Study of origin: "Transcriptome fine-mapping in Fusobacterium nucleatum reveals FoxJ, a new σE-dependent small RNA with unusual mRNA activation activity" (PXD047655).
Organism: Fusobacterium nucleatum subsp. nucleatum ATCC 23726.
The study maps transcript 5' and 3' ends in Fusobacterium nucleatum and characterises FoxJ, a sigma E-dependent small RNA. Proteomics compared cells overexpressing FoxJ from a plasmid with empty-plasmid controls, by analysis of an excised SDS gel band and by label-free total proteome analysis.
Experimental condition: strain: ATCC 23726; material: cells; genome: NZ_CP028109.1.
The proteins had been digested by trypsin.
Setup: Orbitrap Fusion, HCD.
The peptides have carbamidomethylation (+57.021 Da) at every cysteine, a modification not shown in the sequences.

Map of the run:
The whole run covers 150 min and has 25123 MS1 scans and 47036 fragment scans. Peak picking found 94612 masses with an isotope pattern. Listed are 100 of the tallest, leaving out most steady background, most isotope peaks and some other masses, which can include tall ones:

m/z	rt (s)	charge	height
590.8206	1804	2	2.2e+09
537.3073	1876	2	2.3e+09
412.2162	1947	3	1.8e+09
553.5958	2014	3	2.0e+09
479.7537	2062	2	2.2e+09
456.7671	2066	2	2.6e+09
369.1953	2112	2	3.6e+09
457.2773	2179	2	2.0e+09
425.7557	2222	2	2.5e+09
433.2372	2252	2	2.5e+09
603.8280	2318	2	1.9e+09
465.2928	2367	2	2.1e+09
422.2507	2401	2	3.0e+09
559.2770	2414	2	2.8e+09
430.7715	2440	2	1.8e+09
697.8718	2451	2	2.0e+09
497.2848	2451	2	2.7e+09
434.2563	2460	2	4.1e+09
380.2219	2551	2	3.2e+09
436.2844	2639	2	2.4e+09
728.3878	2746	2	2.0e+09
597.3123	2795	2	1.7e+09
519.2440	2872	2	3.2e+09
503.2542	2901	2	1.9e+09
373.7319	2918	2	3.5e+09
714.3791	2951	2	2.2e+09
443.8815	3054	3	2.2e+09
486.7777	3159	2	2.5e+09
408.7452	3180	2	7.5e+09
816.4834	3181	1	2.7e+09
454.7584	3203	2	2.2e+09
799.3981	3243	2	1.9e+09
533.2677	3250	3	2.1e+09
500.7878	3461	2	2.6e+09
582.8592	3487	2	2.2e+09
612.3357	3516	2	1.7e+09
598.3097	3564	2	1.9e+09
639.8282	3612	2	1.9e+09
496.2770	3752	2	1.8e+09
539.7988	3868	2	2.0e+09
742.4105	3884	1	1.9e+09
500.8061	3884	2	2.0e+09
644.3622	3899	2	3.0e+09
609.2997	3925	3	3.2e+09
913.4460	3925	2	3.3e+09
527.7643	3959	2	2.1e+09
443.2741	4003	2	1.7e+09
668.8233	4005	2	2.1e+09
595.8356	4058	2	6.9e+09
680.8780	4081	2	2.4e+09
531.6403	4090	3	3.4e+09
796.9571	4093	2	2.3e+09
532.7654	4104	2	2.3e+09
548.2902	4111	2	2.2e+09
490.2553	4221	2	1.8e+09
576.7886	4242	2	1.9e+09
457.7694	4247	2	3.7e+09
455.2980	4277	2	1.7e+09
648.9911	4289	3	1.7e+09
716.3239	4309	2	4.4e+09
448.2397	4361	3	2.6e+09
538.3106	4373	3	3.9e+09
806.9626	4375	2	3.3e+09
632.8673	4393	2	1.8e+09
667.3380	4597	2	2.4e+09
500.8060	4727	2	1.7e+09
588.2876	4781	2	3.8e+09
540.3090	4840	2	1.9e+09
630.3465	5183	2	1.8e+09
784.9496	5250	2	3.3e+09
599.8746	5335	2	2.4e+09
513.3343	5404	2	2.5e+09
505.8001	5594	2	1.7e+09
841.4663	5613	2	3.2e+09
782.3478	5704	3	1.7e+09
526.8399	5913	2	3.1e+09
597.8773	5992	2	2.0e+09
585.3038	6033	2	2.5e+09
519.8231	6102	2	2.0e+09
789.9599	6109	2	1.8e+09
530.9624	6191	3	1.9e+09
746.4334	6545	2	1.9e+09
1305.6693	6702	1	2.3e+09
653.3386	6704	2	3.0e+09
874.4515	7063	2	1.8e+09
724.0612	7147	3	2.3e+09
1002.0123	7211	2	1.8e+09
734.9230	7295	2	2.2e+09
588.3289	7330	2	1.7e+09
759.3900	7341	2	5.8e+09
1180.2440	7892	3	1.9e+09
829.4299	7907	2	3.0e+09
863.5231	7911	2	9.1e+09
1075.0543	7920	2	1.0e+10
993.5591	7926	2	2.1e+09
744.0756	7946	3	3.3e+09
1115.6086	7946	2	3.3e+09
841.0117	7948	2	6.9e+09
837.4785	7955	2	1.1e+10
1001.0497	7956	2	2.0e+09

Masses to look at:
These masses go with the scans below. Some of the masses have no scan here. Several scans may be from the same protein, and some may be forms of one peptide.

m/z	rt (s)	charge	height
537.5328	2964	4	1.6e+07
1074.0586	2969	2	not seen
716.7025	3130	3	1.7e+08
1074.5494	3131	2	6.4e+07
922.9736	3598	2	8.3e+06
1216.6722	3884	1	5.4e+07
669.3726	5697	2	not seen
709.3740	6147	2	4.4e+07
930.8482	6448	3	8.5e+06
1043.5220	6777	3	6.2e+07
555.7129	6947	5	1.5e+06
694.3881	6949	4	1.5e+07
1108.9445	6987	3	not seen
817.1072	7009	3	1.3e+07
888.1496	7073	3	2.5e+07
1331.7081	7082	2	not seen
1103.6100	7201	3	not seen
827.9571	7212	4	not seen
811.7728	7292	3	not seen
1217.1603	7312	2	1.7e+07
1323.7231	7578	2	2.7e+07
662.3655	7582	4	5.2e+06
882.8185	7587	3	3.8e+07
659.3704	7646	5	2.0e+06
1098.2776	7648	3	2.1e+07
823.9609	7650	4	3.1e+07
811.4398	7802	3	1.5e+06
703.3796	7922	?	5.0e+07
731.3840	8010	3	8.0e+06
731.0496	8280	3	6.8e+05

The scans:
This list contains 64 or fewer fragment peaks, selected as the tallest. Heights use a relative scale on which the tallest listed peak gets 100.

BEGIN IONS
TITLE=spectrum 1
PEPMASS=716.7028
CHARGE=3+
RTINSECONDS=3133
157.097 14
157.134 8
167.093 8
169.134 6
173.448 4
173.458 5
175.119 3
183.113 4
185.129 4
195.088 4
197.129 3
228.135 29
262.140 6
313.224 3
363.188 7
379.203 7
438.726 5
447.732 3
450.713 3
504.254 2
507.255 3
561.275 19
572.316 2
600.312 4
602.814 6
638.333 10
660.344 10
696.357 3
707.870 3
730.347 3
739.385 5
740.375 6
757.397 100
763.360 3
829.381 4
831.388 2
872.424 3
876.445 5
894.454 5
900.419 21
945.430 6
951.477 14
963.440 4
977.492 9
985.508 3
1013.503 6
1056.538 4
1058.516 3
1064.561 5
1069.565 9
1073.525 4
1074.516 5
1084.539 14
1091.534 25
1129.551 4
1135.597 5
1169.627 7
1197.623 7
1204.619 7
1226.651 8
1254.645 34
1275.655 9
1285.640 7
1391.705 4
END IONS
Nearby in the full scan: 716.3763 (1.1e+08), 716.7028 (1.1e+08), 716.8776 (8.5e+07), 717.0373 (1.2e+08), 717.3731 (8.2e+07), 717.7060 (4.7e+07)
Top hit: ERTNVN[+0.9840]GGAIALGHPVGASGNR (fairly high)
From: Acetyl-CoA C-acetyltransferase (atoB, D5RE94)
Fragment matches: [(175.12, "y1"), (504.25, "y5"), (561.28, "y6"), (660.34, "y7"), (757.40, "y8"), (379.20, "y8²⁺"), (894.45, "y9"), (447.73, "y9²⁺"), (951.48, "y10"), (1064.56, "y11"), (1135.60, "y12"), (600.31, "b5"), (829.38, "b8"), (900.42, "b9"), (450.71, "b9²⁺"), (1013.50, "b10"), (507.26, "b10²⁺"), (1084.54, "b11"), (1197.62, "b12"), (1254.65, "b13"), (1391.71, "b14"), (696.36, "b14²⁺"), (739.39, "y8-H2O"), (740.38, "y8-NH3"), (876.45, "y9-H2O"), (438.73, "y9-H2O²⁺"), (572.32, "a5"), (872.42, "a9"), (985.51, "a10"), (1056.54, "a11"), (1169.63, "a12"), (1226.65, "a13"), (157.10, "int VG"), (157.13, "int AI-CO"), (167.09, "int GH-CO"), (169.13, "int PV-CO"), (185.13, "int AI"), (195.09, "int GH"), (197.13, "int PV"), (228.14, "int VGA")]

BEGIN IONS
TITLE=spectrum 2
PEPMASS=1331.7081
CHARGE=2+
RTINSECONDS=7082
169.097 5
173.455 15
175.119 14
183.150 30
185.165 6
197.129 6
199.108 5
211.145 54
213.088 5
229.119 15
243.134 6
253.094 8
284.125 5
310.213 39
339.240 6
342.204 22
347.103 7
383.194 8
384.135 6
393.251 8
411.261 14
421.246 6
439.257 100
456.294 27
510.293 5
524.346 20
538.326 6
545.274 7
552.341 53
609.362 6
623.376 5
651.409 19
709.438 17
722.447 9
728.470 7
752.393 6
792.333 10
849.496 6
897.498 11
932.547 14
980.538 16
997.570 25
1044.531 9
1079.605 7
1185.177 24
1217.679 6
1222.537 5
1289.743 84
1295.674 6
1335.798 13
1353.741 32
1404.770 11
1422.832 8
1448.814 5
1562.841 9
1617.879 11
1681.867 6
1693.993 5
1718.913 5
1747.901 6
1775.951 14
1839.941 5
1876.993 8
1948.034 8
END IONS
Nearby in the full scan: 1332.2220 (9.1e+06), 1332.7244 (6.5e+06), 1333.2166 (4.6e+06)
Top hit: PLVEIVATGTGGVDPLVM[+15.9949]GMGPVPAIR (fairly high)
From: Acetyl-CoA C-acetyltransferase (atoB, D5RE94)
Fragment matches: [(175.12, "y1"), (456.29, "y4"), (709.44, "y7"), (897.50, "y9"), (1044.53, "y10"), (1353.74, "y13"), (1681.87, "y17"), (1839.94, "y19"), (211.15, "b2"), (310.21, "b3"), (439.26, "b4"), (552.34, "b5"), (651.41, "b6"), (722.45, "b7"), (980.54, "y10-CH4SO"), (1079.61, "y11-CH4SO"), (1289.74, "y13-CH4SO"), (1404.77, "y14-CH4SO"), (1617.88, "y17-CH4SO"), (1775.95, "y19-CH4SO"), (1876.99, "y20-CH4SO"), (1948.03, "y21-CH4SO"), (421.25, "b4-H2O"), (183.15, "a2"), (411.26, "a4"), (524.35, "a5"), (169.10, "int PA"), (197.13, "int PV"), (213.09, "int DP"), (229.12, "int VE"), (243.13, "int EI"), (342.20, "int LVE")]

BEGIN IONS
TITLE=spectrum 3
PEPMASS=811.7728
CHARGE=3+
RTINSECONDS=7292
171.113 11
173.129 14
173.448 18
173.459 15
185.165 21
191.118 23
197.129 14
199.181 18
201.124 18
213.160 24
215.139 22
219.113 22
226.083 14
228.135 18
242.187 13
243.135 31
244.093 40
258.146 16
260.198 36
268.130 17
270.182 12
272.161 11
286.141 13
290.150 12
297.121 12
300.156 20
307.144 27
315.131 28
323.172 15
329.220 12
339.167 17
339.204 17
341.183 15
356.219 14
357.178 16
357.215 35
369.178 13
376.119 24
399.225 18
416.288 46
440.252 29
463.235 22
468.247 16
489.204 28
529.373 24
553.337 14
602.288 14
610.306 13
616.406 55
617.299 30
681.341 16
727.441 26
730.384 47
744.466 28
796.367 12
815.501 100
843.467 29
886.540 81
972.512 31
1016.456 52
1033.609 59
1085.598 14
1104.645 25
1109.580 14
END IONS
Top hit: LKDMELIELNEAFAAQSLGVIK isolated at M+1 (fairly high)
From: Acetyl-CoA C-acetyltransferase (atoB, D5RE94)
Fragment matches: [(260.20, "y2"), (416.29, "y4"), (529.37, "y5"), (616.41, "y6"), (744.47, "y7"), (815.50, "y8"), (886.54, "y9"), (1033.61, "y10"), (1104.65, "y11"), (242.19, "b2"), (357.22, "b3"), (617.30, "b5"), (730.38, "b6"), (843.47, "b7"), (972.51, "b8"), (1085.60, "b9"), (727.44, "y7-NH3"), (339.20, "b3-H2O"), (329.22, "a3"), (171.11, "int LG"), (173.13, "int SL-CO"), (185.17, "int VI-CO"), (191.12, "int AF-CO"), (201.12, "int SL"), (213.16, "int VI"), (215.14, "int EL-CO"), (219.11, "int AF"), (226.08, "int NE-H2O"), (228.14, "int LN"), (243.14, "int EL"), (244.09, "int NE"), (258.15, "int SLG"), (270.18, "int LGV"), (290.15, "int AFA"), (297.12, "int NEA-H2O"), (315.13, "int NEA"), (339.17, "int ELN-H2O"), (356.22, "int ELI"), (357.18, "int ELN"), (376.12, "int DME"), (489.20, "int DMEL")]

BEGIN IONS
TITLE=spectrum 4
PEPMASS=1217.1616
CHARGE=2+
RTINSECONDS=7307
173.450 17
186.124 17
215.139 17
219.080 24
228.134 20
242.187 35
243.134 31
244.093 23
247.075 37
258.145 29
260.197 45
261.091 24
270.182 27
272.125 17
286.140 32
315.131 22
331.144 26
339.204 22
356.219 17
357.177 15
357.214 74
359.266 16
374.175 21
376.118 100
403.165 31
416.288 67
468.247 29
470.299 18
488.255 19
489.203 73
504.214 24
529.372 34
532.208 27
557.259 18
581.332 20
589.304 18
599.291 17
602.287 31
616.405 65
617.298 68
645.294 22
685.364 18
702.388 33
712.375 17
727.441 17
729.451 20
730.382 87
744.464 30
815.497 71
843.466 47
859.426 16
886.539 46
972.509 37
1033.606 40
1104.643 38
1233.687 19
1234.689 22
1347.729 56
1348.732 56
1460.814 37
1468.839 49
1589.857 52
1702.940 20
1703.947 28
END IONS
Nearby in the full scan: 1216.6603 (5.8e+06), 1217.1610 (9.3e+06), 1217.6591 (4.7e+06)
Top hit: LKDMELIELNEAFAAQSLGVIK isolated at M+1 (fairly high)
From: Acetyl-CoA C-acetyltransferase (atoB, D5RE94)
Fragment matches: [(260.20, "y2"), (359.27, "y3"), (416.29, "y4"), (529.37, "y5"), (616.41, "y6"), (744.46, "y7"), (815.50, "y8"), (886.54, "y9"), (1033.61, "y10"), (1104.64, "y11"), (1233.69, "y12"), (1347.73, "y13"), (1460.81, "y14"), (1589.86, "y15"), (1702.94, "y16"), (242.19, "b2"), (357.21, "b3"), (488.26, "b4"), (617.30, "b5"), (730.38, "b6"), (843.47, "b7"), (972.51, "b8"), (727.44, "y7-NH3"), (339.20, "b3-H2O"), (599.29, "b5-H2O"), (712.38, "b6-H2O"), (589.30, "a5"), (702.39, "a6"), (215.14, "int EL-CO"), (219.08, "int DM-CO"), (228.13, "int LN"), (243.13, "int EL"), (244.09, "int NE"), (247.08, "int DM"), (258.15, "int SLG"), (261.09, "int ME"), (270.18, "int LGV"), (315.13, "int NEA"), (356.22, "int ELI"), (357.18, "int ELN"), (374.18, "int MEL"), (376.12, "int DME"), (489.20, "int DMEL"), (504.21, "int KDME"), (1234.69, "y12 13C"), (1348.73, "y13 13C"), (1703.95, "y16 13C")]

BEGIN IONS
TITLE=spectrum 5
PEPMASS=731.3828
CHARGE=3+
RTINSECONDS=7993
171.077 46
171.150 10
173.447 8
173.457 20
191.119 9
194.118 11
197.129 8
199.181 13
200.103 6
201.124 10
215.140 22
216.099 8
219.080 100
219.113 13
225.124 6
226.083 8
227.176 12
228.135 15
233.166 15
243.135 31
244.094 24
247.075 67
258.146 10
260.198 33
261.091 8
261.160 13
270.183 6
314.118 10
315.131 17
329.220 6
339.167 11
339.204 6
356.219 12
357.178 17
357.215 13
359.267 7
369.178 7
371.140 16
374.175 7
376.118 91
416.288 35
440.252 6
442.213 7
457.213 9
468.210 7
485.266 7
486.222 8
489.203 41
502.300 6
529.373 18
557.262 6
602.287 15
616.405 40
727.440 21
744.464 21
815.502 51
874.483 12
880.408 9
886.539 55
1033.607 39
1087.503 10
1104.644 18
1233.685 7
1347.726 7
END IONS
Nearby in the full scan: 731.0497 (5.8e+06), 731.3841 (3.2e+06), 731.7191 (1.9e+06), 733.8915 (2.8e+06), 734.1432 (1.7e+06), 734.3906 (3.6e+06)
Top hit: DMELIELNEAFAAQSLGVIK isolated at M+1 (fairly high)
From: Acetyl-CoA C-acetyltransferase (atoB, D5RE94)
Fragment matches: [(260.20, "y2"), (359.27, "y3"), (416.29, "y4"), (529.37, "y5"), (616.41, "y6"), (744.46, "y7"), (815.50, "y8"), (886.54, "y9"), (1033.61, "y10"), (1104.64, "y11"), (1233.69, "y12"), (1347.73, "y13"), (247.08, "b2"), (376.12, "b3"), (489.20, "b4"), (602.29, "b5"), (1087.50, "b9"), (727.44, "y7-NH3"), (219.08, "a2"), (191.12, "int AF-CO"), (199.18, "int LI-CO"), (200.10, "int AQ"), (201.12, "int SL"), (215.14, "int EL-CO"), (216.10, "int QS"), (219.11, "int AF"), (225.12, "int EL-H2O"), (226.08, "int NE-H2O"), (227.18, "int LI"), (228.14, "int LN"), (243.14, "int EL"), (244.09, "int NE"), (258.15, "int SLG"), (261.09, "int ME"), (270.18, "int LGV"), (315.13, "int NEA"), (339.17, "int ELN-H2O"), (356.22, "int ELI"), (357.18, "int ELN"), (357.22, "int SLGV"), (374.18, "int MEL"), (485.27, "int ELIE"), (486.22, "int ELNE")]

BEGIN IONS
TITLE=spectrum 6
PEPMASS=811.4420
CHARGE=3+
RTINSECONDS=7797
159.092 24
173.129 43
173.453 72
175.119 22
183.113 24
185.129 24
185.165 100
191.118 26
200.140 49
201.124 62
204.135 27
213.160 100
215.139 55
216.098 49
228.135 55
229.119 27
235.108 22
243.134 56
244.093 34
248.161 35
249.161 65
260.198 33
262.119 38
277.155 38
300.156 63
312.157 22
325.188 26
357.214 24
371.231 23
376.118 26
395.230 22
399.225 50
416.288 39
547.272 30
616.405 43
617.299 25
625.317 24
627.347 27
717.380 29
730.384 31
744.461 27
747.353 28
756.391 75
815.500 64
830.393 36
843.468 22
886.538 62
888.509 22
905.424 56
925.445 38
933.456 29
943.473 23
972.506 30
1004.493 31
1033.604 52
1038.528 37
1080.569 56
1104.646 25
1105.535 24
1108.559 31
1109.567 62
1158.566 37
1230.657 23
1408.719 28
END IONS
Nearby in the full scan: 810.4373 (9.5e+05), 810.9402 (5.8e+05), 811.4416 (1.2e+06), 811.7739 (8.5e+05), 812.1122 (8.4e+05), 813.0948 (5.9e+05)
Top hit: LKDMELIELNEAFAAQSLGVIK (high)
From: Acetyl-CoA C-acetyltransferase (atoB, D5RE94)
Fragment matches: [(260.20, "y2"), (416.29, "y4"), (616.41, "y6"), (744.46, "y7"), (815.50, "y8"), (886.54, "y9"), (1033.60, "y10"), (1104.65, "y11"), (357.21, "b3"), (617.30, "b5"), (730.38, "b6"), (843.47, "b7"), (972.51, "b8"), (943.47, "b17-H2O²⁺"), (376.12, "int DME")]

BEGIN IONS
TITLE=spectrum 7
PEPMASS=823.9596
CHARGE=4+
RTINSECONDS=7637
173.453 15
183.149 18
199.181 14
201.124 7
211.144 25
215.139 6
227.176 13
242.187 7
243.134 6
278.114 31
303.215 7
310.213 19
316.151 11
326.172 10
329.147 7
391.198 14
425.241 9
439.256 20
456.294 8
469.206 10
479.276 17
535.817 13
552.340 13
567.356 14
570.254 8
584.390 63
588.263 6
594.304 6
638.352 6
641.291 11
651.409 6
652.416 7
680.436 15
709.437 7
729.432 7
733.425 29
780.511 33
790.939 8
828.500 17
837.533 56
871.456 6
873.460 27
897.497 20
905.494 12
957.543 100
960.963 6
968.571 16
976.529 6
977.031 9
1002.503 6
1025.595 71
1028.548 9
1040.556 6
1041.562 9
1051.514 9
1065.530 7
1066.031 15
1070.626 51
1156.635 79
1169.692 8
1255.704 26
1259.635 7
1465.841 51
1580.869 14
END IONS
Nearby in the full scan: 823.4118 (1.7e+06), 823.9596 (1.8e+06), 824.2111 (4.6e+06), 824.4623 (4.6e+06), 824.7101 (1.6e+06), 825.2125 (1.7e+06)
Top hit: YNLKPLVEIVATGTGGVDPLVMGMGPVPAIRK (high)
From: Acetyl-CoA C-acetyltransferase (atoB, D5RE94)
Fragment matches: [(303.22, "y2"), (584.39, "y5"), (780.51, "y7"), (837.53, "y8"), (968.57, "y9"), (1025.60, "y10"), (1156.64, "y11"), (1255.70, "y12"), (1465.84, "y14"), (733.43, "y14²⁺"), (1580.87, "y15"), (790.94, "y15²⁺"), (897.50, "y18²⁺"), (976.53, "y20²⁺"), (278.11, "b2"), (391.20, "b3"), (729.43, "b6"), (828.50, "b7"), (957.54, "b8"), (479.28, "b8²⁺"), (1070.63, "b9"), (535.82, "b9²⁺"), (1169.69, "b10"), (905.49, "b18-H2O²⁺"), (183.15, "int PL-CO"), (211.14, "int PL"), (215.14, "int EI-CO"), (242.19, "int LK"), (243.13, "int EI"), (310.21, "int PLV"), (326.17, "int DPL"), (329.15, "int GGVD"), (425.24, "int VDPL"), (439.26, "int PLVE"), (552.34, "int PLVEI"), (651.41, "int PLVEIV"), (977.03, "y20²⁺ 13C")]
Apparently also in the isolation window: SDLASMGIYIFNWK/2 at m/z 822.91, with b3 316.15, y4 594.30, y8 1040.56, b10 1051.51

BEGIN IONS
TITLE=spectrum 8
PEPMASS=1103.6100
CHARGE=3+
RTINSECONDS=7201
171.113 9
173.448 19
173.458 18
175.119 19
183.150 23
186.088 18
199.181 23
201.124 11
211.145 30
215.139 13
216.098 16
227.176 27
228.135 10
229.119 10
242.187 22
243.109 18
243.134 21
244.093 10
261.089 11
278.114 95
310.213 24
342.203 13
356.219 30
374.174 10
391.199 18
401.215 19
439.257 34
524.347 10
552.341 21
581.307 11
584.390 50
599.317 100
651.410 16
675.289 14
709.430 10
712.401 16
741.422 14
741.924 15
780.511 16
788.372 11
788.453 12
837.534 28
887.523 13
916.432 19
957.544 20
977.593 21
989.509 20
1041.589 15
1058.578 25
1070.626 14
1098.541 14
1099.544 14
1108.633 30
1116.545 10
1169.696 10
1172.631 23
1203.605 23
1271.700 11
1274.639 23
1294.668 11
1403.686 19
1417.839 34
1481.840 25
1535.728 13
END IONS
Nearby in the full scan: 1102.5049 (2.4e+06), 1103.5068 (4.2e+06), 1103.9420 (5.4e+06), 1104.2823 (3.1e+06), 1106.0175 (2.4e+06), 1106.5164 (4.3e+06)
Compared with scan 7, this peptide measures about 16.00 Da heavier. Recurring here: scan 7's b2, b3, b8, b9, b10, y5, y7 and y8. Shifted by that mass, divided by the ion's charge: scan 7's y10 to 1041.59, y11 to 1172.63, y12 to 1271.70, y14 to 1481.84, y14²⁺ to 741.42.
Top hit: YNLKPLVEIVATGTGGVDPLVMGM[+15.9949]GPVPAIRK (fairly high)
From: Acetyl-CoA C-acetyltransferase (atoB, D5RE94)
Fragment matches: [(584.39, "y5"), (780.51, "y7"), (837.53, "y8"), (1041.59, "y10"), (1172.63, "y11"), (1271.70, "y12"), (1481.84, "y14"), (741.42, "y14²⁺"), (278.11, "b2"), (391.20, "b3"), (957.54, "b8"), (1070.63, "b9"), (1169.70, "b10"), (977.59, "y10-CH4SO"), (1108.63, "y11-CH4SO"), (1417.84, "y14-CH4SO"), (261.09, "b2-NH3"), (374.17, "b3-NH3"), (599.32, "b5-NH3"), (712.40, "b6-NH3"), (216.10, "int GTG"), (310.21, "int PLV"), (342.20, "int LVE"), (439.26, "int PLVE"), (552.34, "int PLVEI"), (651.41, "int PLVEIV"), (741.92, "y14²⁺ 13C")]

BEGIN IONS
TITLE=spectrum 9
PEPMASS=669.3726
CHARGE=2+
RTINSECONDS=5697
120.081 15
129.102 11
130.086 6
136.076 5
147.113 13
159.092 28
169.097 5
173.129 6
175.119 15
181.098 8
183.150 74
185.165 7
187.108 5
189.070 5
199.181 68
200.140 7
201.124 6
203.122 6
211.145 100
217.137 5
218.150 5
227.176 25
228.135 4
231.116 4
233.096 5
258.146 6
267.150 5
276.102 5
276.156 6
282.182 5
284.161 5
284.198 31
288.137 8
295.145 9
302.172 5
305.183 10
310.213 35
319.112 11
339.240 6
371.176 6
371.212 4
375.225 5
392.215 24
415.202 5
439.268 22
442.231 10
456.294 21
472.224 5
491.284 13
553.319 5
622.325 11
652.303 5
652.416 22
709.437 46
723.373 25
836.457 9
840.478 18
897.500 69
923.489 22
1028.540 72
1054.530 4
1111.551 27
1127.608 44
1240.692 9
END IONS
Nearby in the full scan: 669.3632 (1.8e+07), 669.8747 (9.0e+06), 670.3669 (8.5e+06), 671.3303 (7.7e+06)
Compared with scan 2, this peptide measures about 1324.67 Da lighter. Recurring here: that scan's b2, b3, y1, y4, y7 and y9.
Top hit: PLVMGMGPVPAIR (high)
From: Acetyl-CoA C-acetyltransferase (atoB, D5RE94)
Fragment matches: [(175.12, "y1"), (456.29, "y4"), (652.42, "y6"), (709.44, "y7"), (840.48, "y8"), (897.50, "y9"), (1028.54, "y10"), (1127.61, "y11"), (1240.69, "y12"), (211.15, "b2"), (310.21, "b3"), (439.27, "y4-NH3"), (183.15, "a2"), (169.10, "int PA"), (189.07, "int MG"), (203.12, "int VM-CO"), (231.12, "int VM"), (282.18, "int PAI"), (288.14, "int VMG")]

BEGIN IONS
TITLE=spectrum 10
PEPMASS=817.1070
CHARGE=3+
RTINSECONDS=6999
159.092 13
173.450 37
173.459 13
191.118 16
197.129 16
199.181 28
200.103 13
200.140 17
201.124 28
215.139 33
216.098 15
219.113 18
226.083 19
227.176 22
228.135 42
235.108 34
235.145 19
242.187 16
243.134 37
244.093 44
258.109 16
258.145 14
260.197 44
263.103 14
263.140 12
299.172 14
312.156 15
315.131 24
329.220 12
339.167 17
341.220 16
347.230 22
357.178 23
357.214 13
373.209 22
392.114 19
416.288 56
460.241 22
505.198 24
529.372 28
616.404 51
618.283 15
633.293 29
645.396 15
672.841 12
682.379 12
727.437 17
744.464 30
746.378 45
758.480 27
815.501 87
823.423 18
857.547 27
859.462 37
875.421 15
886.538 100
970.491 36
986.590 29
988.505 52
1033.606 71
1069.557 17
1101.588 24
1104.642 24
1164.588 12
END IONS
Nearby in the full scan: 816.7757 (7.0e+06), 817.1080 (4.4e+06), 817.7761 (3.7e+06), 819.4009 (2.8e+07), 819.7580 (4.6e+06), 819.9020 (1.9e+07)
Top hit: LKDM[+15.9949]ELIELNEAFAAQSLGVIK isolated at M+1 (fairly high)
From: Acetyl-CoA C-acetyltransferase (atoB, D5RE94)
Fragment matches: [(260.20, "y2"), (416.29, "y4"), (529.37, "y5"), (616.40, "y6"), (744.46, "y7"), (815.50, "y8"), (886.54, "y9"), (1033.61, "y10"), (1104.64, "y11"), (242.19, "b2"), (357.21, "b3"), (633.29, "b5"), (746.38, "b6"), (859.46, "b7"), (988.51, "b8"), (1101.59, "b9"), (672.84, "b11²⁺"), (727.44, "y7-NH3"), (682.38, "b6-CH4SO"), (970.49, "b8-H2O"), (329.22, "a3"), (191.12, "int AF-CO"), (199.18, "int LI-CO"), (200.10, "int AQ"), (200.14, "int LN-CO"), (201.12, "int SL"), (215.14, "int EL-CO"), (216.10, "int QS"), (219.11, "int AF"), (226.08, "int NE-H2O"), (227.18, "int LI"), (228.14, "int LN"), (243.13, "int EL"), (244.09, "int NE"), (258.15, "int SLG"), (315.13, "int NEA"), (339.17, "int ELN-H2O"), (357.18, "int ELN"), (392.11, "int DM[+15.9949]E"), (505.20, "int DM[+15.9949]EL")]
Apparently also in the isolation window: DFSSEVFSYLSPEK/2 at m/z 817.88, with b2 263.10, y3 373.21, y4 460.24, y7 823.42, y9 1069.56

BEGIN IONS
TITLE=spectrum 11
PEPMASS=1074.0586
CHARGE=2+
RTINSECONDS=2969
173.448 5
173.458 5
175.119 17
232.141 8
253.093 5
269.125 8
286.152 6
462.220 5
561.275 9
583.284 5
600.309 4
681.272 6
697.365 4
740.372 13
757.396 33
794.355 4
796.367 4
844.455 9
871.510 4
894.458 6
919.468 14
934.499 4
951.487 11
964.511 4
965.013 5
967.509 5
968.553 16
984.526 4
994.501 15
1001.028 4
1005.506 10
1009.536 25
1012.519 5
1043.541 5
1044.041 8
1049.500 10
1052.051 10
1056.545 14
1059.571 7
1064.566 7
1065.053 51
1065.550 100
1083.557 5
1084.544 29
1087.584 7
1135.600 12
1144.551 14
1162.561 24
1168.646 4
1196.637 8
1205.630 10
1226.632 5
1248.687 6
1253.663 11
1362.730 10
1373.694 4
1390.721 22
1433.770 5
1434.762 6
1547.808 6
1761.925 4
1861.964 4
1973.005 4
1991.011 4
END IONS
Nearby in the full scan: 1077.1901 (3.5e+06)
Against scan 1, this peptide measures about 0.98 Da lighter. Recurring here: scan 1's b5, y1, y6, y8, y9, y10, y11 and y12. Moved by the same mass: scan 1's b10 to 1012.52, b11 to 1083.56, b12 to 1196.64, b13 to 1253.66, b14 to 1390.72.
Top hit: ERTNVNGGAIALGHPVGASGNR (high)
From: Acetyl-CoA C-acetyltransferase (atoB, D5RE94)
Fragment matches: [(175.12, "y1"), (561.28, "y6"), (757.40, "y8"), (894.46, "y9"), (951.49, "y10"), (1064.57, "y11"), (1135.60, "y12"), (1248.69, "y13"), (1433.77, "y16"), (1547.81, "y17"), (1861.96, "y20"), (1009.54, "y21²⁺"), (286.15, "b2"), (600.31, "b5"), (1012.52, "b10"), (1083.56, "b11"), (1196.64, "b12"), (1253.66, "b13"), (1390.72, "b14"), (1973.01, "b21"), (740.37, "y8-NH3"), (1001.03, "y21-NH3²⁺"), (269.13, "b2-NH3"), (583.28, "b5-NH3"), (994.50, "b10-H2O"), (1373.69, "b14-NH3"), (984.53, "a10"), (1168.65, "a12"), (1362.73, "a14"), (1065.05, "parent-H2O²⁺"), (1065.55, "parent-NH3²⁺"), (1434.76, "y16 13C")]

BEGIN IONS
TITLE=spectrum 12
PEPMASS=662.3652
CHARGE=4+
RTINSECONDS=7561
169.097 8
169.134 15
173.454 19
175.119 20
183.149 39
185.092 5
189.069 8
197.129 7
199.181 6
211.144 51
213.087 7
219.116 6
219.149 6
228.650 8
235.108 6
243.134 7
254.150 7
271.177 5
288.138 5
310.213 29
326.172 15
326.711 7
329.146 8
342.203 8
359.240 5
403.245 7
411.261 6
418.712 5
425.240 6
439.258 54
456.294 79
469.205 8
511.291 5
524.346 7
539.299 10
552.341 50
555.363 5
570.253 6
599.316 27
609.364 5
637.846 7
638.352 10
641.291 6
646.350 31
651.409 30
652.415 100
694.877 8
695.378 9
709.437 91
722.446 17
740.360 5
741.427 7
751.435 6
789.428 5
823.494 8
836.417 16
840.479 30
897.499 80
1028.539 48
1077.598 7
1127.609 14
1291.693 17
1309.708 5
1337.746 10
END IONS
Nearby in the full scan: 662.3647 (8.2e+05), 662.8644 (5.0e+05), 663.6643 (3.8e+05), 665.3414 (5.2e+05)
Compared with scan 2, the neutral mass is about 15.97 Da lighter. The peaks in common include scan 2's b4, b5, b6, b7, y1, y4, y7 and y9. Shifted by that mass: scan 2's y10 to 1028.54, y13 to 1337.75.
Top hit: PLVEIVATGTGGVDPLVMGMGPVPAIR (high)
From: Acetyl-CoA C-acetyltransferase (atoB, D5RE94)
Fragment matches: [(175.12, "y1"), (359.24, "y3"), (456.29, "y4"), (228.65, "y4²⁺"), (555.36, "y5"), (652.42, "y6"), (326.71, "y6²⁺"), (709.44, "y7"), (840.48, "y8"), (897.50, "y9"), (1028.54, "y10"), (1127.61, "y11"), (1337.75, "y13"), (211.14, "b2"), (310.21, "b3"), (439.26, "b4"), (552.34, "b5"), (651.41, "b6"), (722.45, "b7"), (823.49, "b8"), (1309.71, "b14"), (271.18, "y2-NH3"), (1077.60, "b12-H2O"), (1291.69, "b14-H2O"), (183.15, "a2"), (411.26, "a4"), (524.35, "a5"), (169.10, "int PA"), (169.13, "int PV-CO"), (185.09, "int DP-CO"), (189.07, "int MG"), (197.13, "int PV"), (213.09, "int DP"), (243.13, "int EI"), (254.15, "int GPV"), (288.14, "int VMG"), (326.17, "int DPL"), (329.15, "int GGVD"), (342.20, "int LVE"), (425.24, "int VDPL")]

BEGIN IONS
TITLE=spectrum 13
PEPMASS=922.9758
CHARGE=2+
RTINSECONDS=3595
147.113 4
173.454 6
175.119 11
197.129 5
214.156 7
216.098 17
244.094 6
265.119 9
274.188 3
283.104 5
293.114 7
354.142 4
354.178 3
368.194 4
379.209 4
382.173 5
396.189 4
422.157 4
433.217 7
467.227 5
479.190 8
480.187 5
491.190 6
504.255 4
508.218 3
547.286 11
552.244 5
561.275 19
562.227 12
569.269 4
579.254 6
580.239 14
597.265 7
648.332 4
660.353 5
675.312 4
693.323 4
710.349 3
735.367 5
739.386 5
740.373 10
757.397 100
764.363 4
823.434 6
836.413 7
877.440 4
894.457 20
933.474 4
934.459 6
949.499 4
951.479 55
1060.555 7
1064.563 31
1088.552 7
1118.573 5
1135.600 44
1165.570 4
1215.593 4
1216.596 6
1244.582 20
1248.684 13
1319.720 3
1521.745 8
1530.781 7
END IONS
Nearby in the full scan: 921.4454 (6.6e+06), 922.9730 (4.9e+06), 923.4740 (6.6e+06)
Against scan 11, this peptide measures about 302.17 Da lighter. The peaks in common include scan 11's y1, y6, y8, y11, y12 and y13. Moved by the same mass: that scan's b10 to 710.35 (b8 here), b14 to 1088.55 (b12 here).
Top hit: TNVN[-17.0265]GGAIALGHPVGASGNR (medium)
From: Acetyl-CoA C-acetyltransferase (atoB, D5RE94), if the peptide is right
Fragment matches: [(175.12, "y1"), (433.22, "y4"), (504.26, "y5"), (561.28, "y6"), (757.40, "y8"), (1064.56, "y11"), (1135.60, "y12"), (1248.68, "y13"), (1319.72, "y14"), (1530.78, "y17"), (216.10, "b2"), (597.27, "b7"), (710.35, "b8"), (1088.55, "b12"), (739.39, "y8-H2O"), (740.37, "y8-NH3"), (1118.57, "y12-NH3"), (508.22, "b6-H2O"), (579.25, "b7-H2O"), (580.24, "b7-NH3"), (693.32, "b8-NH3"), (764.36, "b9-NH3"), (877.44, "b10-NH3"), (933.47, "b11-H2O"), (934.46, "b11-NH3"), (569.27, "a7"), (1060.56, "a12"), (197.13, "int PV"), (283.10, "int N[-17.0265]GGA"), (379.21, "int ALGH")]

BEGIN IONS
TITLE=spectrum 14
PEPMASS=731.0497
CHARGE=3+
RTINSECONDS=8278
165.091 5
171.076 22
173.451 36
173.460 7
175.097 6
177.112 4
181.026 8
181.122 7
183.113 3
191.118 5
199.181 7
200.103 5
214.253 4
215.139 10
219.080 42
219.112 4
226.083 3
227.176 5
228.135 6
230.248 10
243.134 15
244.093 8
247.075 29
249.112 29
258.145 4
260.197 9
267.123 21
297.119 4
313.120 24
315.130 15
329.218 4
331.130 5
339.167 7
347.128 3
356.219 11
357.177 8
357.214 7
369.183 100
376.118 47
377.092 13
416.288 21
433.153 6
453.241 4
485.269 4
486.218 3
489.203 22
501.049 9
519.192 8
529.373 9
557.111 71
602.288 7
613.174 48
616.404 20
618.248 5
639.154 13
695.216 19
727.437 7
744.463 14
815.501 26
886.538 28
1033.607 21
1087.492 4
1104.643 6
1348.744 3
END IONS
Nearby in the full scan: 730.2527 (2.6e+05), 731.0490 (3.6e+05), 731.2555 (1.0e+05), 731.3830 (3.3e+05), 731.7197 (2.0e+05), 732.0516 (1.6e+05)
Against scan 6, the neutral mass is about 241.18 Da lighter. The peaks in common include scan 6's y2, y4, y6, y7, y8, y9, y10 and y11. Shifted by that mass: scan 6's b5 to 376.12 (b3 here), b6 to 489.20 (b4 here), b7 to 602.29 (b5 here).
Top hit: DMELIELNEAFAAQSLGVIK (high)
From: Acetyl-CoA C-acetyltransferase (atoB, D5RE94)
Fragment matches: [(260.20, "y2"), (416.29, "y4"), (529.37, "y5"), (616.40, "y6"), (744.46, "y7"), (815.50, "y8"), (886.54, "y9"), (1033.61, "y10"), (1104.64, "y11"), (247.08, "b2"), (376.12, "b3"), (489.20, "b4"), (602.29, "b5"), (1087.49, "b9"), (727.44, "y7-NH3"), (219.08, "a2"), (258.15, "int SLG"), (297.12, "int NEA-H2O"), (315.13, "int NEA"), (339.17, "int ELN-H2O"), (356.22, "int ELI"), (357.18, "int ELN"), (357.21, "int SLGV"), (486.22, "int ELNE")]

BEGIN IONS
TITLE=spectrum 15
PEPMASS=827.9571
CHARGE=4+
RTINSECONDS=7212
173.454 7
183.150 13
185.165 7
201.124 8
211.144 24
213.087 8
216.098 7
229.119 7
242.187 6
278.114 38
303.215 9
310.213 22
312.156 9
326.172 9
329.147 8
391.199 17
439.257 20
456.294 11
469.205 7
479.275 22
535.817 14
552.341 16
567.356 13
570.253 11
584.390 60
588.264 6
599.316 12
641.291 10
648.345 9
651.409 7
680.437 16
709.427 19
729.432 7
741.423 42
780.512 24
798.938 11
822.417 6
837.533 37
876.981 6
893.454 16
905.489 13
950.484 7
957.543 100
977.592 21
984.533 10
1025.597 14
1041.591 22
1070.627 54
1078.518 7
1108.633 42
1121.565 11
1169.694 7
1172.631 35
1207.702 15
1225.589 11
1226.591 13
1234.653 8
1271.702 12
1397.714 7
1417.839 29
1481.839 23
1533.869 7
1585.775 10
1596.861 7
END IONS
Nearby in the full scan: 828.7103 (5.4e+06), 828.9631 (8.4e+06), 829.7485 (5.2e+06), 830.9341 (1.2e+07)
The same neutral mass as scan 8, at another charge and at about the same time. A modification may sit on another residue here, which would move the fragments between the two sites. Shared peaks include scan 8's b10, y5, y7, y8, y11, y12, y14 and y14²⁺.
Top hit: YNLKPLVEIVATGTGGVDPLVM[+15.9949]GMGPVPAIRK (low); or YNLKPLVEIVATGTGGVDPLVMGM[+15.9949]GPVPAIRK (low)
From: Acetyl-CoA C-acetyltransferase (atoB, D5RE94)
Fragment matches, taking the likeliest candidate: [(303.22, "y2"), (584.39, "y5"), (780.51, "y7"), (837.53, "y8"), (1025.60, "y10"), (1172.63, "y11"), (1271.70, "y12"), (1481.84, "y14"), (741.42, "y14²⁺"), (1596.86, "y15"), (798.94, "y15²⁺"), (876.98, "y17²⁺"), (905.49, "y18²⁺"), (984.53, "y20²⁺"), (278.11, "b2"), (391.20, "b3"), (729.43, "b6"), (957.54, "b8"), (479.28, "b8²⁺"), (1070.63, "b9"), (535.82, "b9²⁺"), (1169.69, "b10"), (1108.63, "y11-CH4SO"), (1207.70, "y12-CH4SO"), (1417.84, "y14-CH4SO"), (709.43, "y14-CH4SO²⁺"), (599.32, "b5-NH3"), (183.15, "int PL-CO"), (201.12, "int VE-CO"), (211.14, "int PL"), (213.09, "int DP"), (216.10, "int GTG"), (229.12, "int VE"), (242.19, "int LK"), (310.21, "int PLV"), (312.16, "int VDP"), (326.17, "int DPL"), (329.15, "int GGVD"), (439.26, "int PLVE"), (552.34, "int PLVEI"), (651.41, "int PLVEIV")]

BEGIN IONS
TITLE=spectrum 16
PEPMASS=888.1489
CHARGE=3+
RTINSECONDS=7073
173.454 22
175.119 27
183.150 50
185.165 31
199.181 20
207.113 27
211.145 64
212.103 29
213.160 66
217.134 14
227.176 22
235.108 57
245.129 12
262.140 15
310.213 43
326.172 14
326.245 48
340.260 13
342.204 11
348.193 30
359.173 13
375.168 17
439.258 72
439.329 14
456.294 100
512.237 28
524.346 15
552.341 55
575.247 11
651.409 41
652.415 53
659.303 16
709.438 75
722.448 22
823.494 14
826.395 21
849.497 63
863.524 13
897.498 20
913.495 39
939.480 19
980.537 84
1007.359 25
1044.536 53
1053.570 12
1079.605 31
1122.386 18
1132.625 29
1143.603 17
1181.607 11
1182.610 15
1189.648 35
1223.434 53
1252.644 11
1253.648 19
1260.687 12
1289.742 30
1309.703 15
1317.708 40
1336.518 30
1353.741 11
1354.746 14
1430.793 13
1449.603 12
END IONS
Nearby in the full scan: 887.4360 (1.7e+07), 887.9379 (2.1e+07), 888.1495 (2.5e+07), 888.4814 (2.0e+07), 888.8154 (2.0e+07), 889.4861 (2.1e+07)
Same neutral mass as scan 2, in a different charge state and at about the same time. A modification may sit on another residue here, which would move the fragments between the two sites. Recurring here: scan 2's b5, b6, b7, y1, y4, y7, y10 and y13.
Top hit: PLVEIVATGTGGVDPLVMGM[+15.9949]GPVPAIR (fairly high); or PLVEIVATGTGGVDPLVM[+15.9949]GMGPVPAIR (very low)
From: Acetyl-CoA C-acetyltransferase (atoB, D5RE94)
Fragment matches, taking the likeliest candidate: [(175.12, "y1"), (456.29, "y4"), (652.42, "y6"), (709.44, "y7"), (913.50, "y9"), (1044.54, "y10"), (1143.60, "y11"), (1353.74, "y13"), (211.15, "b2"), (310.21, "b3"), (439.26, "b4"), (552.34, "b5"), (651.41, "b6"), (722.45, "b7"), (823.49, "b8"), (1309.70, "b14"), (849.50, "y9-CH4SO"), (980.54, "y10-CH4SO"), (1079.61, "y11-CH4SO"), (1289.74, "y13-CH4SO"), (183.15, "a2"), (524.35, "a5"), (326.17, "int DPL"), (342.20, "int LVE"), (1354.75, "y13 13C")]

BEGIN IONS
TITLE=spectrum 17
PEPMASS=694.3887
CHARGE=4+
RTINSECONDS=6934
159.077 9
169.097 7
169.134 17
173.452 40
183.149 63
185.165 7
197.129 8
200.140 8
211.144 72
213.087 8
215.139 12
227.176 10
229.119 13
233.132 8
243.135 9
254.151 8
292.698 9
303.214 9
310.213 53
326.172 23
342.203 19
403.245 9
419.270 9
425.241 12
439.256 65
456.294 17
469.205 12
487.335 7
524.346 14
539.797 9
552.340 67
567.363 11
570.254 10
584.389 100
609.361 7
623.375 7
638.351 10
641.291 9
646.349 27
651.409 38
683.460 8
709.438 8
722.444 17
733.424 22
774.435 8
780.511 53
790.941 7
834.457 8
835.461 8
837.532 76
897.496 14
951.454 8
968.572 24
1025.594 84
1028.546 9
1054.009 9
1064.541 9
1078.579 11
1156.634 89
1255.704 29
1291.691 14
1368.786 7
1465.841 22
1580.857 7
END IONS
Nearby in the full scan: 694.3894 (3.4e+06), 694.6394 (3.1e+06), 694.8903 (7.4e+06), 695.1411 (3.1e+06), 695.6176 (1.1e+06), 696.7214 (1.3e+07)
Relative to scan 12, the neutral mass is about 128.09 Da heavier. Shared peaks include scan 12's b2, b3, b4, b5, b6 and b7. Shifted by that mass, divided by the ion's charge: that scan's y1 to 303.21 (y2 here), y3 to 487.34 (y4 here), y4 to 584.39 (y5 here), y4²⁺ to 292.70 (y5²⁺ here), y5 to 683.46 (y6 here).
Top hit: PLVEIVATGTGGVDPLVMGMGPVPAIRK (high)
From: Acetyl-CoA C-acetyltransferase (atoB, D5RE94)
Fragment matches: [(303.21, "y2"), (487.34, "y4"), (584.39, "y5"), (292.70, "y5²⁺"), (683.46, "y6"), (780.51, "y7"), (837.53, "y8"), (419.27, "y8²⁺"), (968.57, "y9"), (1025.59, "y10"), (1156.63, "y11"), (1255.70, "y12"), (1368.79, "y13"), (1465.84, "y14"), (733.42, "y14²⁺"), (1580.86, "y15"), (790.94, "y15²⁺"), (897.50, "y18²⁺"), (211.14, "b2"), (310.21, "b3"), (439.26, "b4"), (552.34, "b5"), (651.41, "b6"), (722.44, "b7"), (200.14, "y3-NH3²⁺"), (567.36, "y5-NH3"), (1291.69, "b14-H2O"), (183.15, "a2"), (524.35, "a5"), (159.08, "int TG"), (169.10, "int PA"), (169.13, "int PV-CO"), (197.13, "int PV"), (213.09, "int DP"), (215.14, "int EI-CO"), (229.12, "int VE"), (243.14, "int EI"), (254.15, "int GPV"), (326.17, "int DPL"), (342.20, "int LVE"), (425.24, "int VDPL")]

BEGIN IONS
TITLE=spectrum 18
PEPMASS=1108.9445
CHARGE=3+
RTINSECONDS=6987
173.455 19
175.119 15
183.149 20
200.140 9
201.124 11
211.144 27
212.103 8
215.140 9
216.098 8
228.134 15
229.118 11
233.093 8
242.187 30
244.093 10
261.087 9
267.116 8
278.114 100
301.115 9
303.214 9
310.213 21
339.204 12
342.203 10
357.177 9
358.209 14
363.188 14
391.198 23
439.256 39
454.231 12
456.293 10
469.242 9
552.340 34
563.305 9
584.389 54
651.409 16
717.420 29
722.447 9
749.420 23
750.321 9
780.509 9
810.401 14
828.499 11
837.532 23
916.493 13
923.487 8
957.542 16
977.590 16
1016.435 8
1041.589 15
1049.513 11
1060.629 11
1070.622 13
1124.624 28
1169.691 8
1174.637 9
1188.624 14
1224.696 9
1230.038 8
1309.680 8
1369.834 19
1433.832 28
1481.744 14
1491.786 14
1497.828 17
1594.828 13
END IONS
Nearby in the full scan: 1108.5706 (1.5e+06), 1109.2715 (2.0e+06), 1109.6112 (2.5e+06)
Against scan 8, the neutral mass is about 16.00 Da heavier. The peaks in common include scan 8's b3, b8, b9, b10, y5, y7, y8 and y10. Shifted by that mass, divided by the ion's charge: that scan's y11 to 1188.62, y14 to 1497.83, y14²⁺ to 749.42.
Top hit: YNLKPLVEIVATGTGGVDPLVM[+15.9949]GM[+15.9949]GPVPAIRK (fairly high)
From: Acetyl-CoA C-acetyltransferase (atoB, D5RE94)
Fragment matches: [(303.21, "y2"), (584.39, "y5"), (780.51, "y7"), (837.53, "y8"), (1041.59, "y10"), (1188.62, "y11"), (1497.83, "y14"), (749.42, "y14²⁺"), (278.11, "b2"), (391.20, "b3"), (828.50, "b7"), (957.54, "b8"), (1070.62, "b9"), (1169.69, "b10"), (200.14, "y3-NH3²⁺"), (977.59, "y10-CH4SO"), (1124.62, "y11-CH4SO"), (1433.83, "y14-CH4SO"), (717.42, "y14-CH4SO²⁺"), (261.09, "b2-NH3"), (216.10, "int GTG"), (310.21, "int PLV"), (342.20, "int LVE"), (439.26, "int PLVE"), (552.34, "int PLVEI"), (651.41, "int PLVEIV")]

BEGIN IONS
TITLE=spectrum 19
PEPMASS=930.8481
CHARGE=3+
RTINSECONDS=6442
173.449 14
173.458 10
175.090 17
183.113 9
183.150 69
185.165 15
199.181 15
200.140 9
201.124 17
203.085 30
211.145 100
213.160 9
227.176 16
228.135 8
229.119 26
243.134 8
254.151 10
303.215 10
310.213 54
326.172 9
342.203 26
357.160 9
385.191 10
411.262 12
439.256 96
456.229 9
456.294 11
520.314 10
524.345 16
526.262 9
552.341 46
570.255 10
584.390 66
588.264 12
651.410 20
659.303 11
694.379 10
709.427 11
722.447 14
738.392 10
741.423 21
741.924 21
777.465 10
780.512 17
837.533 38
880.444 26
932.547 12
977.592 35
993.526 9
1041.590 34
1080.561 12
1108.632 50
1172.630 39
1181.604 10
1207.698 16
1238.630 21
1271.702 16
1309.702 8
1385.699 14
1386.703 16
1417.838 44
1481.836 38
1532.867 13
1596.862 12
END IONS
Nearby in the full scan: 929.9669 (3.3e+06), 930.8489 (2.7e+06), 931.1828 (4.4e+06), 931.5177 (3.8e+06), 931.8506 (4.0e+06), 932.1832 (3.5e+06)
Compared with scan 17, this peptide measures about 16.00 Da heavier. Recurring here: scan 17's b4, b5, b6, b7, y2, y5, y7 and y8. Moved by the same mass, divided by the ion's charge: that scan's y10 to 1041.59, y11 to 1172.63, y12 to 1271.70, y14 to 1481.84, y14²⁺ to 741.42.
Top hit: PLVEIVATGTGGVDPLVMGM[+15.9949]GPVPAIRK (high)
From: Acetyl-CoA C-acetyltransferase (atoB, D5RE94)
Fragment matches: [(303.22, "y2"), (584.39, "y5"), (780.51, "y7"), (837.53, "y8"), (1041.59, "y10"), (1172.63, "y11"), (1271.70, "y12"), (1481.84, "y14"), (741.42, "y14²⁺"), (1596.86, "y15"), (211.15, "b2"), (310.21, "b3"), (439.26, "b4"), (552.34, "b5"), (651.41, "b6"), (722.45, "b7"), (1309.70, "b14"), (200.14, "y3-NH3²⁺"), (977.59, "y10-CH4SO"), (1108.63, "y11-CH4SO"), (1207.70, "y12-CH4SO"), (1417.84, "y14-CH4SO"), (709.43, "y14-CH4SO²⁺"), (1532.87, "y15-CH4SO"), (183.15, "a2"), (411.26, "a4"), (524.35, "a5"), (185.17, "int LV-CO"), (201.12, "int VE-CO"), (213.16, "int LV"), (229.12, "int VE"), (243.13, "int EI"), (254.15, "int GPV"), (326.17, "int DPL"), (342.20, "int LVE"), (741.92, "y14²⁺ 13C")]

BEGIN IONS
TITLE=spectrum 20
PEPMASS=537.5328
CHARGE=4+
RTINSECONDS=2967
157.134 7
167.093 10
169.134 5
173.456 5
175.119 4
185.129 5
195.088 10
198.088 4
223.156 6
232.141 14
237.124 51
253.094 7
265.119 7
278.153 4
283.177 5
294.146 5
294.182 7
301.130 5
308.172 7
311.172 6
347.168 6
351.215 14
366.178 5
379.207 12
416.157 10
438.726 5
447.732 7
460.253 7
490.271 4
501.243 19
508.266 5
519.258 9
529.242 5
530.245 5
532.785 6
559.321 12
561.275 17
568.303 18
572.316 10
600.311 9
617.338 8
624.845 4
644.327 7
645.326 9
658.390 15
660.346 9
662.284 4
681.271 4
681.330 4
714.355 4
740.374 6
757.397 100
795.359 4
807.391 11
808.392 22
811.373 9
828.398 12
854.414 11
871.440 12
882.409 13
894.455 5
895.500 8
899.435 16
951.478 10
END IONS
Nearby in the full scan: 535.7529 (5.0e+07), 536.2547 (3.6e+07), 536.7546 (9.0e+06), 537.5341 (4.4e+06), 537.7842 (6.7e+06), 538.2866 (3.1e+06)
The same neutral mass as scan 11, at another charge and at about the same time. Shared peaks include that scan's b5, y1, y6, y8, y9 and y10.
Top hit: ERTNVNGGAIALGHPVGASGNR (high)
From: Acetyl-CoA C-acetyltransferase (atoB, D5RE94)
Fragment matches: [(175.12, "y1"), (561.28, "y6"), (660.35, "y7"), (757.40, "y8"), (894.46, "y9"), (447.73, "y9²⁺"), (951.48, "y10"), (532.79, "y11²⁺"), (568.30, "y12²⁺"), (624.85, "y13²⁺"), (501.24, "b4"), (600.31, "b5"), (714.36, "b6"), (828.40, "b8"), (899.44, "b9"), (740.37, "y8-NH3"), (438.73, "y9-H2O²⁺"), (811.37, "b8-NH3"), (882.41, "b9-NH3"), (572.32, "a5"), (871.44, "a9"), (157.13, "int AI-CO"), (167.09, "int GH-CO"), (185.13, "int AI"), (195.09, "int GH"), (308.17, "int LGH"), (379.21, "int ALGH")]

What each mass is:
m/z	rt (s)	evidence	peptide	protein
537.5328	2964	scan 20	ERTNVNGGAIALGHPVGASGNR	atoB
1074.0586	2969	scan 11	ERTNVNGGAIALGHPVGASGNR	atoB
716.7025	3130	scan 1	ERTNVN[+0.9840]GGAIALGHPVGASGNR	atoB
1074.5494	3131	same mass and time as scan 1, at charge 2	ERTNVN[+0.9840]GGAIALGHPVGASGNR	atoB
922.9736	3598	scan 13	TNVN[-17.0265]GGAIALGHPVGASGNR (uncertain)	atoB, if the peptide is right
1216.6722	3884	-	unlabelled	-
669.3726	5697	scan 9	PLVMGMGPVPAIR	atoB
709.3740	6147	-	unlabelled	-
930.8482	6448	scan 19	PLVEIVATGTGGVDPLVMGM[+15.9949]GPVPAIRK	atoB
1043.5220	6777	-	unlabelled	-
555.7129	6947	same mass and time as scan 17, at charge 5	PLVEIVATGTGGVDPLVMGMGPVPAIRK	atoB
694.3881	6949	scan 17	PLVEIVATGTGGVDPLVMGMGPVPAIRK	atoB
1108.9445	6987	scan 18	YNLKPLVEIVATGTGGVDPLVM[+15.9949]GM[+15.9949]GPVPAIRK	atoB
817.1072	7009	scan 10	LKDM[+15.9949]ELIELNEAFAAQSLGVIK isolated at M+1	atoB
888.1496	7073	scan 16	PLVEIVATGTGGVDPLVMGM[+15.9949]GPVPAIR (site uncertain)	atoB
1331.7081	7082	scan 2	PLVEIVATGTGGVDPLVM[+15.9949]GMGPVPAIR	atoB
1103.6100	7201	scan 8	YNLKPLVEIVATGTGGVDPLVMGM[+15.9949]GPVPAIRK	atoB
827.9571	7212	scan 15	YNLKPLVEIVATGTGGVDPLVM[+15.9949]GMGPVPAIRK (site uncertain)	atoB
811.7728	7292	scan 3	LKDMELIELNEAFAAQSLGVIK isolated at M+1	atoB
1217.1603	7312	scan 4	LKDMELIELNEAFAAQSLGVIK isolated at M+1	atoB
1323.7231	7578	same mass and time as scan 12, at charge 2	PLVEIVATGTGGVDPLVMGMGPVPAIR	atoB
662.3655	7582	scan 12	PLVEIVATGTGGVDPLVMGMGPVPAIR	atoB
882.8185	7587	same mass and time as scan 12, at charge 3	PLVEIVATGTGGVDPLVMGMGPVPAIR	atoB
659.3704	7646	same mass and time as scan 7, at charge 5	YNLKPLVEIVATGTGGVDPLVMGMGPVPAIRK	atoB
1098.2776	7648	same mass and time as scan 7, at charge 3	YNLKPLVEIVATGTGGVDPLVMGMGPVPAIRK	atoB
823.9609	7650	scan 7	YNLKPLVEIVATGTGGVDPLVMGMGPVPAIRK	atoB
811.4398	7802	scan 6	LKDMELIELNEAFAAQSLGVIK	atoB
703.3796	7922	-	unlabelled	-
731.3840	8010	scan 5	DMELIELNEAFAAQSLGVIK isolated at M+1	atoB
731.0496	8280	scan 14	DMELIELNEAFAAQSLGVIK	atoB

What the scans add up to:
- Scans 1, 2, 3, 4, 5, 6, 7, 8, 9, 10, 11, 12, 14, 15, 16, 17, 18, 19 and 20: 7 peptides of Acetyl-CoA C-acetyltransferase (atoB, D5RE94). These scans cover residues 268-299, 308-329 and 344-365 of its 402 residues. Scan 13 may belong here too.